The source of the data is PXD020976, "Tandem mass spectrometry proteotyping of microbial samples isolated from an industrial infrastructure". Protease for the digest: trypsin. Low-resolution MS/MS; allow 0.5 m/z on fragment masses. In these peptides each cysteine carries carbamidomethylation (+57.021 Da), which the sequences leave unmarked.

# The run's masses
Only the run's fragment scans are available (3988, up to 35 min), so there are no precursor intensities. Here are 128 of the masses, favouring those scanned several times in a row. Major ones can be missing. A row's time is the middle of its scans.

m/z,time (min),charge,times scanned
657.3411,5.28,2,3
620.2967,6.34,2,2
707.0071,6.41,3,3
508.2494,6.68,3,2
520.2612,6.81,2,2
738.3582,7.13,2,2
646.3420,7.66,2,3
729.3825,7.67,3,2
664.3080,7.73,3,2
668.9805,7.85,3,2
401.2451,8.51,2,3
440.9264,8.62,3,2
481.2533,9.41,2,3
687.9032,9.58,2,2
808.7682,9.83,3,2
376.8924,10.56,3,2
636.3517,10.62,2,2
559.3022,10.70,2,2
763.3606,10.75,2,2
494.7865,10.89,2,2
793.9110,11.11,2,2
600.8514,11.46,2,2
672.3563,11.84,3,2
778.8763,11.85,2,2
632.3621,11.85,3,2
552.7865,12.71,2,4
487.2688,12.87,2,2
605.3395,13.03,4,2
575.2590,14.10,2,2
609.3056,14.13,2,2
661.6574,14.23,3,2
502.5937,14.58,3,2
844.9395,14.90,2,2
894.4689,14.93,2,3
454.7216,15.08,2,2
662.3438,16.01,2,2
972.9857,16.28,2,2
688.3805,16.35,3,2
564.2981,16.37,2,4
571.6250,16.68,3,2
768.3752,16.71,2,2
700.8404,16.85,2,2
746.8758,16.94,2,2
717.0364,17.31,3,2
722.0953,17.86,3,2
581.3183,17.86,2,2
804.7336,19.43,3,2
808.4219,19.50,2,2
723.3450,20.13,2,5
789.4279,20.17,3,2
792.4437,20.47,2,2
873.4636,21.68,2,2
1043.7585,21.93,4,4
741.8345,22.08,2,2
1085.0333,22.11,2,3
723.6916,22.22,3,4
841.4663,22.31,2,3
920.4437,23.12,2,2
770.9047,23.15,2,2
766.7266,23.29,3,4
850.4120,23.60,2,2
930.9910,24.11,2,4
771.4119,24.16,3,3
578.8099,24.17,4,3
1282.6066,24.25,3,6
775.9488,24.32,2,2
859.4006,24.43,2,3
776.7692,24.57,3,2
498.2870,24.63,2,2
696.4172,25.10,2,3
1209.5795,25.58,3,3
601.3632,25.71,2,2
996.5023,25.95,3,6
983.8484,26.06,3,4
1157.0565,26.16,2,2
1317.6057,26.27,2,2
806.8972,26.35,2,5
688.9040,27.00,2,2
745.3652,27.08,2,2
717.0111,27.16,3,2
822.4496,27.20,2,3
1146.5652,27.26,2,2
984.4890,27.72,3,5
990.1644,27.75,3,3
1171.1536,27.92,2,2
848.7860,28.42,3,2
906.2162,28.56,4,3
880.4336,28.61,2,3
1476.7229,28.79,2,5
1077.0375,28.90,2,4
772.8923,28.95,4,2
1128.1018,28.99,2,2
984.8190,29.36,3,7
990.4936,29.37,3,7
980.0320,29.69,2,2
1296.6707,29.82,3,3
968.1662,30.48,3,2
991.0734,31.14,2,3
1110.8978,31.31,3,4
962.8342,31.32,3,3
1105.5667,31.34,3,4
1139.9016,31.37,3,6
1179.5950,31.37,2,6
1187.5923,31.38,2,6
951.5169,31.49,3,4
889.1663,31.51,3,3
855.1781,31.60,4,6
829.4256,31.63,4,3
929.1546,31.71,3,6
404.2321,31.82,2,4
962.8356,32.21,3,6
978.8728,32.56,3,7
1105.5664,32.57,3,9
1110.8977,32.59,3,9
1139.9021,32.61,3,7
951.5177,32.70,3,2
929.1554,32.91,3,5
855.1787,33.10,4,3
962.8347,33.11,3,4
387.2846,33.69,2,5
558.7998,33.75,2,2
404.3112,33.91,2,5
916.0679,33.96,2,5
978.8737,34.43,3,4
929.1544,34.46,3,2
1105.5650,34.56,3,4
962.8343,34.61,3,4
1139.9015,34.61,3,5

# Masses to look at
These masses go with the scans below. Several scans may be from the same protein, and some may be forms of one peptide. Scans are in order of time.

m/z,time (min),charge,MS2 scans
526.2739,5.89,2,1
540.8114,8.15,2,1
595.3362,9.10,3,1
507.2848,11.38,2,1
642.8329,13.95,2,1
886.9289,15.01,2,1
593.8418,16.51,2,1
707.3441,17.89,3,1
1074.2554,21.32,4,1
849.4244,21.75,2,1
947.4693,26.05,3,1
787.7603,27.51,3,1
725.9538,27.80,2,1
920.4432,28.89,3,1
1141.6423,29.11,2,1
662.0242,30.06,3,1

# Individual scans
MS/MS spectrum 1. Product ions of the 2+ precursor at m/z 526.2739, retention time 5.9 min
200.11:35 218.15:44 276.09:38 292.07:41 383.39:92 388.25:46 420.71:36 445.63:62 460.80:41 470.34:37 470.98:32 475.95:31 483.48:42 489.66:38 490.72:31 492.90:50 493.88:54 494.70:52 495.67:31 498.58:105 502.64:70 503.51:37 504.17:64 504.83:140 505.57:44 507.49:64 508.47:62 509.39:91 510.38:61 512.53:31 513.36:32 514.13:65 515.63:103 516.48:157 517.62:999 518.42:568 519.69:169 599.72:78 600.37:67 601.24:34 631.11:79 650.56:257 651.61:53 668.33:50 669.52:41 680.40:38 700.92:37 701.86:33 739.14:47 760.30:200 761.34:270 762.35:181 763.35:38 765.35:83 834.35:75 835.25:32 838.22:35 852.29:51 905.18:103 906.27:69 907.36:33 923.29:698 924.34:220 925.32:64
Best candidate: KYENEGIAK, 98%
Fragment matches:
mz,ion
200.11,y2-H2O
218.15,y2
292.07,b2
388.25,y4
760.30,y7
834.35,b7
835.25,b7+i
905.18,b8
923.29,y8
924.34,y8+i

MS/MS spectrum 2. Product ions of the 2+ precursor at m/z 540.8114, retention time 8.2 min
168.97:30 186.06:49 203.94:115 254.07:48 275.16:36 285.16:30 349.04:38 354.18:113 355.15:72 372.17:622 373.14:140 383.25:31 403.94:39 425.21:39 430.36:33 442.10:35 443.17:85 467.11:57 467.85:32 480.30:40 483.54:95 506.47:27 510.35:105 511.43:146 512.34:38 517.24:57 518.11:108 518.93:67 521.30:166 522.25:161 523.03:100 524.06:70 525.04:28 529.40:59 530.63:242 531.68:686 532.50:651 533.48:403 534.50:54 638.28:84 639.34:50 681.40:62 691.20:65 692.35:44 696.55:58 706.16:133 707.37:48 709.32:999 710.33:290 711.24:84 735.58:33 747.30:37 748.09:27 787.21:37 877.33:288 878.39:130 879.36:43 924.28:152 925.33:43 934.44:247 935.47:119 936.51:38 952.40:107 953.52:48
Best candidate: RPLGDVAPAGK, 99%
Fragment matches:
mz,ion
186.06,y2-H2O
203.94,y2
254.07,b2
275.16,y3
354.18,y4-H2O
372.17,y4
373.14,y4+i
425.21,y5-H2O
443.17,y5
521.30,b5-H2O
531.68,precursor-H2O^2
638.28,b6
709.32,b7
710.33,b7+i
877.33,b9
878.39,b9+i
934.44,b10
935.47,b10+i

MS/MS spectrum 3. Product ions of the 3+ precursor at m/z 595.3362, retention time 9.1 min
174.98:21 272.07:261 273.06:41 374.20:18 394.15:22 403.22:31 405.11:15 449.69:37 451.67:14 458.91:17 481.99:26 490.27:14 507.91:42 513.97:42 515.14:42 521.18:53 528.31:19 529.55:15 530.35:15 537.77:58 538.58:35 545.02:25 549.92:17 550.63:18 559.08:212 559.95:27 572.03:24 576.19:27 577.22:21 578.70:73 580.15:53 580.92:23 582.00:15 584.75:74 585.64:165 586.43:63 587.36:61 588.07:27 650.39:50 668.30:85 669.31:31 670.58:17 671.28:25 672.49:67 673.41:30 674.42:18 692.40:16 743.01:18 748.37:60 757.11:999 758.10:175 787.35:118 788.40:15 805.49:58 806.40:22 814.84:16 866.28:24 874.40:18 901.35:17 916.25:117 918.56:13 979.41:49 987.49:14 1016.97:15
Best candidate: RKPEQVQIHAPVEPR, 99%
Fragment matches:
mz,ion
174.98,y1
272.07,y2
403.22,y7^2
559.08,b9^2
585.64,b10-H2O^2 or b10-NH3^2
650.39,y6-H2O
668.30,y6
669.31,y6+i
757.11,b13^2
787.35,y7-H2O
788.40,y7-H2O+i
866.28,b7
979.41,b8

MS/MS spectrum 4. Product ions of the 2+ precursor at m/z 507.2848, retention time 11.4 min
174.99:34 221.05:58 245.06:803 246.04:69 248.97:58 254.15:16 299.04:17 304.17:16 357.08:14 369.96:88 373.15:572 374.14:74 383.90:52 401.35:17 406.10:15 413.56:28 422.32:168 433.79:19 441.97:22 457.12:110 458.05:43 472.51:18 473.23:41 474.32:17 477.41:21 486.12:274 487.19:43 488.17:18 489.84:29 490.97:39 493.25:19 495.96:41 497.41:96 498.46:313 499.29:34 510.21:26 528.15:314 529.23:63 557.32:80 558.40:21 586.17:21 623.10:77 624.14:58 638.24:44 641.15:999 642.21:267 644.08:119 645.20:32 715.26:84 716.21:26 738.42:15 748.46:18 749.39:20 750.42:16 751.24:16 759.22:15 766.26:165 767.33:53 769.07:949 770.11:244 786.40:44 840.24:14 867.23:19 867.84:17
Best candidate: GLQASAIKPE, 99%
Fragment matches:
mz,ion
245.06,y2
369.96,b4
373.15,y3
374.14,y3+i
422.32,y8^2
457.12,b5
458.05,b5+i
486.12,y4
487.19,y4+i
498.46,precursor-H2O^2
510.21,b6-H2O
528.15,b6
529.23,b6+i
557.32,y5
558.40,y5+i
623.10,b7-H2O
641.15,b7
642.21,b7+i
644.08,y6
645.20,y6+i
715.26,y7
716.21,y7+i
769.07,b8
770.11,b8+i

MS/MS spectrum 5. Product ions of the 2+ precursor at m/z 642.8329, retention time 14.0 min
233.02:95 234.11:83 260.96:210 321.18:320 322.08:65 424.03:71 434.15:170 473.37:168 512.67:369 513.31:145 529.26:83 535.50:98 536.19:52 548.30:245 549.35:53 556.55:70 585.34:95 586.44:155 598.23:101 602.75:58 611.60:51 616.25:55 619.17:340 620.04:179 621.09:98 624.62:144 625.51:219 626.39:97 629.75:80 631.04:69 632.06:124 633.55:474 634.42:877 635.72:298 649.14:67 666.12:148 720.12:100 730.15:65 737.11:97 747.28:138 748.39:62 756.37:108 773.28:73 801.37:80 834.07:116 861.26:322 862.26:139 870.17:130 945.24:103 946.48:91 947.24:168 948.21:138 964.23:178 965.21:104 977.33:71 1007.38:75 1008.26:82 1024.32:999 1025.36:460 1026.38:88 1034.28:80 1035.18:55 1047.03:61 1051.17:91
Best candidate: IFYNQANLSSK, 99%
Fragment matches:
mz,ion
233.02,a2
260.96,b2
321.18,y3
424.03,b3
434.15,y4
512.67,y9^2
619.17,y6
620.04,y6+i
633.55,precursor-H2O^2
649.14,b5-NH3
666.12,b5
720.12,b6-NH3
730.15,y7-NH3
737.11,b6
747.28,y7
748.39,y7+i
861.26,y8
862.26,y8+i
947.24,b8-NH3
964.23,b8
965.21,b8+i
1007.38,y9-NH3
1024.32,y9
1025.36,y9+i
1034.28,b9-NH3
1035.18,b9-NH3+i

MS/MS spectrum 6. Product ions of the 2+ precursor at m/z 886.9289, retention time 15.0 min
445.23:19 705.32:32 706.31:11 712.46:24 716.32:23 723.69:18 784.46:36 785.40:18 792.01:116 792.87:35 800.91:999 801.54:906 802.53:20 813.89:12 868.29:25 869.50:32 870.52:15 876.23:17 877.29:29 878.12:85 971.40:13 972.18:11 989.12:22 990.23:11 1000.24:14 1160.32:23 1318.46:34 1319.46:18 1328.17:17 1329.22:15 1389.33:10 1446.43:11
Best candidate: TAPGGAGTCDTPLEANLK, 90%
Fragment matches:
mz,ion
784.46,y7
785.40,y7+i
792.01,y16-H2O^2
800.91,y16^2
868.29,y8-NH3
989.12,b11
990.23,b11+i
1160.32,y10
1318.46,y12
1319.46,y12+i

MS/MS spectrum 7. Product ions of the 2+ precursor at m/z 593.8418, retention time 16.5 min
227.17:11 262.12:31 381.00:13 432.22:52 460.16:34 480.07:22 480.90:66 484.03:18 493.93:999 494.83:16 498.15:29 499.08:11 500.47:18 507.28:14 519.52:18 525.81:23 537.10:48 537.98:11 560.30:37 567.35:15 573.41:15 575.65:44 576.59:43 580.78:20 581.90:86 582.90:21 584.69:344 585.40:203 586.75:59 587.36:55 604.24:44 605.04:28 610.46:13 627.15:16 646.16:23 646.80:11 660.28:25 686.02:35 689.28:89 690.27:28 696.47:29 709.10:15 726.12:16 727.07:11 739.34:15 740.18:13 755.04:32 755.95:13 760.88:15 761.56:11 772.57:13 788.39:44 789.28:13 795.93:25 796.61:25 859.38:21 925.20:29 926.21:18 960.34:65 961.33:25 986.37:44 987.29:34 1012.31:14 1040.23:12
Best candidate: LLTAVEQGLSR, 99%
Fragment matches:
mz,ion
262.12,y2
432.22,y4
480.90,y9^2
498.15,b5
499.08,b5+i
560.30,y5
584.69,precursor-H2O^2
689.28,y6
690.27,y6+i
788.39,y7
789.28,y7+i
859.38,y8
960.34,y9
961.33,y9+i

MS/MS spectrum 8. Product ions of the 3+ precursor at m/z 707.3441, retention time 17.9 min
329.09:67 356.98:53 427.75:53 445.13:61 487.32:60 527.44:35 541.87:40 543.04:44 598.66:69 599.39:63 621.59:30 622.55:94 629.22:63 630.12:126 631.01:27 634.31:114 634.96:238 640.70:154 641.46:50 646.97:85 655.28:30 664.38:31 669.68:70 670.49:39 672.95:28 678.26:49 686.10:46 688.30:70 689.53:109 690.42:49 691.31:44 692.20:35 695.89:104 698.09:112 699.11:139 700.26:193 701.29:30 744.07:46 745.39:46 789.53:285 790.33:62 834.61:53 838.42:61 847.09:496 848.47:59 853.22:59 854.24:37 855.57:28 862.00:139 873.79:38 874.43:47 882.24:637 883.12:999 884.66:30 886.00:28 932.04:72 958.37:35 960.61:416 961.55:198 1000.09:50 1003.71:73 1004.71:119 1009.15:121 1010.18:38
Best candidate: LSGVADYFANNDSHALAQAR, 99%
Fragment matches:
mz,ion
445.13,y4
541.87,y10^2
634.31,y12^2 or b12^2
640.70,y18^3
688.30,b7-H2O
699.11,y13-H2O^2
789.53,y14^2
847.09,y15^2
882.24,y16^2
932.04,y17^2
960.61,y18^2

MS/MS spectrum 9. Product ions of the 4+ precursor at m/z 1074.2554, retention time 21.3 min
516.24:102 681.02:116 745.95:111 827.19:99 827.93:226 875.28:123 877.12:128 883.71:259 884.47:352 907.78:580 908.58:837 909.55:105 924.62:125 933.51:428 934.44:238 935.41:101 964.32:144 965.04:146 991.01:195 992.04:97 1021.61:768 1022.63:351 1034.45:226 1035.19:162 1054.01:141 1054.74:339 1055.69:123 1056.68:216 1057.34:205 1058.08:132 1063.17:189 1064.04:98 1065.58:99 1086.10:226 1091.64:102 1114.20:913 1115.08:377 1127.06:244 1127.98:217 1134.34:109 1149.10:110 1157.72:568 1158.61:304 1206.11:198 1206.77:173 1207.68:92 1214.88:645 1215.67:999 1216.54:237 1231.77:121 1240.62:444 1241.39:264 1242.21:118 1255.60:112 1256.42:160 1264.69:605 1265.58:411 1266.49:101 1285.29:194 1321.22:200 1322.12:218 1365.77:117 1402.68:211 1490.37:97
Best candidate: AQEIAEQNHLPCVYLVDSGGANLPNQDDVFPDRDHFGR, 99%
Fragment matches:
mz,ion
516.24,y4
681.02,y11^2
745.95,b13^2
884.47,b8
933.51,b16^2
991.01,b17^2
1021.61,b9 or y17^2
1034.45,b18^2
1063.17,b19^2
1091.64,b20^2
1114.20,y20^2
1127.06,b21^2
1157.72,y21^2
1214.88,y22^2
1231.77,b11 or b23-H2O^2
1240.62,b23^2
1264.69,y23^2
1321.22,y24^2
1365.77,y36^3
1402.68,y25^2

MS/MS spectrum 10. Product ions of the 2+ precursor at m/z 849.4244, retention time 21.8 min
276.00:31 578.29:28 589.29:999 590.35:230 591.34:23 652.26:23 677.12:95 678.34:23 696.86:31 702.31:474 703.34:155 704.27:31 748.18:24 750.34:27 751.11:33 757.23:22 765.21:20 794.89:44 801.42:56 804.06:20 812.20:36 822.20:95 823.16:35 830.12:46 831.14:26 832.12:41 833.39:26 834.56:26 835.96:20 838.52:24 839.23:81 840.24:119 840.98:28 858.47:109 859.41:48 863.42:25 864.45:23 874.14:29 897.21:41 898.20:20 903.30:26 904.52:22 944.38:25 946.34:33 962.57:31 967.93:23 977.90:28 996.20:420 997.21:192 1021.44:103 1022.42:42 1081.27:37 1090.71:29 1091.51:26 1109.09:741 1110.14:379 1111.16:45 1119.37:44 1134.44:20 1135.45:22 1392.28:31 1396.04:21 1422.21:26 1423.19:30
Best candidate: YAAEELYGVIPTDTR, 99%
Fragment matches:
mz,ion
276.00,y2
589.29,y5
590.35,y5+i
677.12,b6
696.86,y12^2
702.31,y6
703.34,y6+i
801.42,y7
822.20,b7-H2O
823.16,b7-H2O+i
858.47,y8
859.41,y8+i
897.21,b8
898.20,b8+i
996.20,b9
997.21,b9+i
1021.44,y9
1022.42,y9+i
1134.44,y10

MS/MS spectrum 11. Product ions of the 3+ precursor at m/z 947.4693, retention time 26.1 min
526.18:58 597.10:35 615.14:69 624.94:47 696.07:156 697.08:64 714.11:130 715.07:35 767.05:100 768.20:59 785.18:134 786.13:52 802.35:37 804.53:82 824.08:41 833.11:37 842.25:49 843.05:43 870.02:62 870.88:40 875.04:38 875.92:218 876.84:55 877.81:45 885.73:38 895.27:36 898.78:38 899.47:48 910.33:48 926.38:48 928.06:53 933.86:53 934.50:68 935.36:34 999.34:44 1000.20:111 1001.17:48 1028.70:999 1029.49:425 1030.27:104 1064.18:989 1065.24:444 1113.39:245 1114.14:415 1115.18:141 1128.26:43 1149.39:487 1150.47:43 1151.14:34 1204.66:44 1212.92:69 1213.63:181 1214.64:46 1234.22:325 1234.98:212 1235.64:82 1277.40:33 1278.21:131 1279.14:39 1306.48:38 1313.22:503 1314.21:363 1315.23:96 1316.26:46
Best candidate: ASADAQAVAGDEAAVAEAVADVDVAELRR, 90%
Fragment matches:
mz,ion
597.10,b7-H2O
615.14,b7
696.07,b8-H2O
714.11,b8
715.07,b8+i
767.05,b9-H2O
785.18,b9
786.13,b9+i
875.92,b20-H2O^2
1000.20,y19^2
1028.70,y20^2
1064.18,y21^2
1113.39,y22^2
1149.39,y23^2
1212.92,y24^2
1313.22,y12
1314.21,y12+i

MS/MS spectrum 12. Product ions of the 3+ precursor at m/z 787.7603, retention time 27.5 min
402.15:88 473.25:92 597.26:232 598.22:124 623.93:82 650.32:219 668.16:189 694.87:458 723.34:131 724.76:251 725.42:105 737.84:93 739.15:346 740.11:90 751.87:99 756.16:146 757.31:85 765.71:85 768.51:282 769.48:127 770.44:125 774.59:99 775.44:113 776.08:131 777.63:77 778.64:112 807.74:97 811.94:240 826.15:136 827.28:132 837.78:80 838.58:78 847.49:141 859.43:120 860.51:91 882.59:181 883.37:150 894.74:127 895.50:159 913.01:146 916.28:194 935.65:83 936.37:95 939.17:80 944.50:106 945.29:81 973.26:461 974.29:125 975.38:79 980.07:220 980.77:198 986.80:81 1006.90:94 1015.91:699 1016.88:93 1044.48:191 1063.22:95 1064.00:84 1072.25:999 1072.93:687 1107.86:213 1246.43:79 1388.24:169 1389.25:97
Best candidate: VLAEAIAASSGFSIAGGGDTLAAIAK, 99%
Fragment matches:
mz,ion
402.15,y4
473.25,y5
597.26,b6
668.16,b7
694.87,b15^2
723.34,b16^2
724.76,y16^2
739.15,b8
740.11,b8+i
751.87,b17^2
768.51,y17^2
811.94,y18^2
826.15,b9
837.78,b19^2
847.49,y19^2
859.43,y9
882.59,y20^2
916.28,y10
939.17,y21^2
973.26,y11
974.29,y11+i
1006.90,b23-H2O^2
1015.91,b23^2
1044.48,y12
1072.25,b24^2
1107.86,b25^2

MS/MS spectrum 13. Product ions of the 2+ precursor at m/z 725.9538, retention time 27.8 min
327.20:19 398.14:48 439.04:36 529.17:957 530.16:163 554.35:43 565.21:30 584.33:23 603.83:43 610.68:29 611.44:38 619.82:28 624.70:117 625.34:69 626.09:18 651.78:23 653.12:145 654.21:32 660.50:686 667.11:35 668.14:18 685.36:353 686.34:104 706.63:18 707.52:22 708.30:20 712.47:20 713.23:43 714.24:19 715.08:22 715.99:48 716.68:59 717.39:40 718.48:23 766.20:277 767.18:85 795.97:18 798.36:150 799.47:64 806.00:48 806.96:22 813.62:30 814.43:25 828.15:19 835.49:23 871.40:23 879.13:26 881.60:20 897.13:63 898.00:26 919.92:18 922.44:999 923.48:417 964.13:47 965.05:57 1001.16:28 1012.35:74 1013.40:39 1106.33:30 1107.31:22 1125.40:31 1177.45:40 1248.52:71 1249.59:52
Best candidate: VLLIDVIRPSAAAL, 99%
Fragment matches:
mz,ion
439.04,b4
529.17,y6
530.16,y6+i
619.82,y12^2
624.70,b12^2
625.34,a6
653.12,b6
654.21,b6+i
660.50,b13^2
685.36,y7
686.34,y7+i
766.20,b7
767.18,b7+i
798.36,y8
799.47,y8+i
922.44,b8
923.48,b8+i
1012.35,y10
1013.40,y10+i
1125.40,y11
1177.45,b11
1248.52,b12
1249.59,b12+i

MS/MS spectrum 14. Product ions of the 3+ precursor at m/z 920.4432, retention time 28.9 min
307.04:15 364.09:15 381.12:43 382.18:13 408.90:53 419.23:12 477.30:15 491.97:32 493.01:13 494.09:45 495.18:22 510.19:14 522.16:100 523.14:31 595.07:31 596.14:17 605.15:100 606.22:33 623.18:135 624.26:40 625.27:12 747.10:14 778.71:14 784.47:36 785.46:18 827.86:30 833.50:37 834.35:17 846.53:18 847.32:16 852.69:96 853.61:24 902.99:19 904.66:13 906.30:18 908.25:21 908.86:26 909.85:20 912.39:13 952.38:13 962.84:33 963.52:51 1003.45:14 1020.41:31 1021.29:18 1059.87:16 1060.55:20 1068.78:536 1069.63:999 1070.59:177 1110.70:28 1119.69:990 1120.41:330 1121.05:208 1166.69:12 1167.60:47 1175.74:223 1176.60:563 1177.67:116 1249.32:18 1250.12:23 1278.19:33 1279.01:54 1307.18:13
Best candidate: GFGFITPDGGGADLFAHFSEIQGSGFK, 99%
Fragment matches:
mz,ion
381.12,a4
408.90,b4
522.16,b5
523.14,b5+i
605.15,b6-H2O or y6-H2O
623.18,y6 or b6
852.69,y25^3
962.84,y19^2
1020.41,y20^2
1068.78,y21^2 or b21^2
1119.69,y22^2
1175.74,y23^2
1278.19,y25^2

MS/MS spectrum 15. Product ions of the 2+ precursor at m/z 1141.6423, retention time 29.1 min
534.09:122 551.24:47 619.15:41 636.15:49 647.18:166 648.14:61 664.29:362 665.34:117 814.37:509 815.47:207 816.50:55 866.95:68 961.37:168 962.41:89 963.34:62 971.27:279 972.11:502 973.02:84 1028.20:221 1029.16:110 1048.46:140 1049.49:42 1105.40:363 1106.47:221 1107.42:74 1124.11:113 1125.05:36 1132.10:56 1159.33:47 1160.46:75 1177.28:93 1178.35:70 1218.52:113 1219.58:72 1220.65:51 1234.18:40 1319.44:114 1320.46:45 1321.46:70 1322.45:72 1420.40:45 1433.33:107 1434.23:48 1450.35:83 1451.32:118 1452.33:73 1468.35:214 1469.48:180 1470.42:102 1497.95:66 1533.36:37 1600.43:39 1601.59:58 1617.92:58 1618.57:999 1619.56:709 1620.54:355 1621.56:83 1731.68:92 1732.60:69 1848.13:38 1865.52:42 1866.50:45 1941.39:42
Best candidate: LNLPLLPTTTIGSFPQTAEIR, 99%
Fragment matches:
mz,ion
534.09,b5-NH3
551.24,b5
647.18,b6-NH3
648.14,b6-NH3+i
664.29,b6
665.34,b6+i
814.37,y7
815.47,y7+i
961.37,y8
962.41,y8+i
971.27,y18^2
1028.20,y19^2
1048.46,y9
1049.49,y9+i
1105.40,y10
1106.47,y10+i
1160.46,b11-NH3
1218.52,y11
1219.58,y11+i
1319.44,y12
1320.46,y12+i
1321.46,b13
1322.45,b13+i
1601.59,y15-NH3
1618.57,y15
1619.56,y15+i
1731.68,y16
1732.60,y16+i

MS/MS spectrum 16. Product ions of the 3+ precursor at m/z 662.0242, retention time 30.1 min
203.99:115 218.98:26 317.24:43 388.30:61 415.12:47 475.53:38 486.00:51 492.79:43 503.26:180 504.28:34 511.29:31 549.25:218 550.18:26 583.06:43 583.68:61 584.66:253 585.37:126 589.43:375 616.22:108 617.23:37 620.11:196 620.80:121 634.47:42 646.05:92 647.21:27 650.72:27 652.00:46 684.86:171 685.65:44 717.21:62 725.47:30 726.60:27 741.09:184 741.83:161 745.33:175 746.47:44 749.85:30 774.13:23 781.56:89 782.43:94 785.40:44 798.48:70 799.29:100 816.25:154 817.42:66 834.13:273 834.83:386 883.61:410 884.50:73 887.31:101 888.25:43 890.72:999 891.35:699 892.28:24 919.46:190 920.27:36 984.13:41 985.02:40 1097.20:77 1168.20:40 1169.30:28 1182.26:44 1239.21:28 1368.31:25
Best candidate: FAPVACAGPLLAAELDALGK, 99%
Fragment matches:
mz,ion
203.99,y2
218.98,b2
317.24,y3
415.12,b4
492.79,b10^2
503.26,y5
504.28,y5+i
549.25,b11^2
584.66,b12^2
616.22,y6
617.23,y6+i
620.11,b13^2
634.47,y13^2
646.05,b6
647.21,b6+i
684.86,b14^2
717.21,b7
745.33,y7
746.47,y7+i
749.85,y15^2
774.13,b8
785.40,y16^2
799.29,y8-NH3 or b16^2
816.25,y8
817.42,y8+i
834.83,y17^2 or b17^2
883.61,y18^2
887.31,y9
888.25,y9+i
890.72,b18^2
919.46,b19^2 or y19^2

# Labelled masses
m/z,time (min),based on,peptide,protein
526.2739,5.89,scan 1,KYENEGIAK,Methylcrotonoyl-CoA carboxylase (A0A2A4ADF2)
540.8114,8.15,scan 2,RPLGDVAPAGK,Sugar dehydratase (A0A7X2HNS6)
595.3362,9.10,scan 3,RKPEQVQIHAPVEPR,Methylcrotonoyl-CoA carboxylase (A0A2A4ADF2)
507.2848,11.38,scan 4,GLQASAIKPE,Cold shock-like protein CspA (A0A1C0XFC5)
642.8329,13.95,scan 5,IFYNQANLSSK,Methylcrotonoyl-CoA carboxylase (A0A2A4ADF2)
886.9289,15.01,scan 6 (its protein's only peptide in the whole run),TAPGGAGTCDTPLEANLK,dsbC (rests on one peptide)
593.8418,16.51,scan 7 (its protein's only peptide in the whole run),LLTAVEQGLSR,Two-component system response regulator (A0A2N4TV00) (rests on one peptide)
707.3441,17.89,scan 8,LSGVADYFANNDSHALAQAR,Methylcrotonoyl-CoA carboxylase (A0A2A4ADF2)
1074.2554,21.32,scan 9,AQEIAEQNHLPCVYLVDSGGANLPNQDDVFPDRDHFGR,Methylcrotonoyl-CoA carboxylase (A0A2A4ADF2)
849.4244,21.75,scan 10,YAAEELYGVIPTDTR,Methylcrotonoyl-CoA carboxylase (A0A2A4ADF2)
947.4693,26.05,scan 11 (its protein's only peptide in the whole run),ASADAQAVAGDEAAVAEAVADVDVAELRR,grpE (rests on one peptide)
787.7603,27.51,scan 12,VLAEAIAASSGFSIAGGGDTLAAIAK,pgk
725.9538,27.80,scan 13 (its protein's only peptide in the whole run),VLLIDVIRPSAAAL,Peroxidase (A0A2P4REI1) (rests on one peptide)
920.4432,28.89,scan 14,GFGFITPDGGGADLFAHFSEIQGSGFK,Cold shock-like protein CspA (A0A1C0XFC5)
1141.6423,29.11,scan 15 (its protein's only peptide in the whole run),LNLPLLPTTTIGSFPQTAEIR,metE (rests on one peptide)
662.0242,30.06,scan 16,FAPVACAGPLLAAELDALGK,pgk

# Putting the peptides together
- Scans 1, 3, 5, 8, 9 and 10: 6 peptides of Methylcrotonoyl-CoA carboxylase (C0Q88_03355, A0A2A4ADF2, Ralstonia pickettii). These scans cover residues 128-176, 241-260, 269-298 and 384-392 of its 535 residues.
- Scans 4 and 14: 2 peptides of Cold shock-like protein CspA (cspA_1, A0A1C0XFC5, Ralstonia pickettii). These scans cover residues 14-40 and 58-67 of its 67 residues.
- Scans 12 and 16: 2 peptides of Phosphoglycerate kinase (pgk, A0A7X2HLA2, Ralstonia pickettii). These scans cover residues 163-182 and 335-360 of its 403 residues.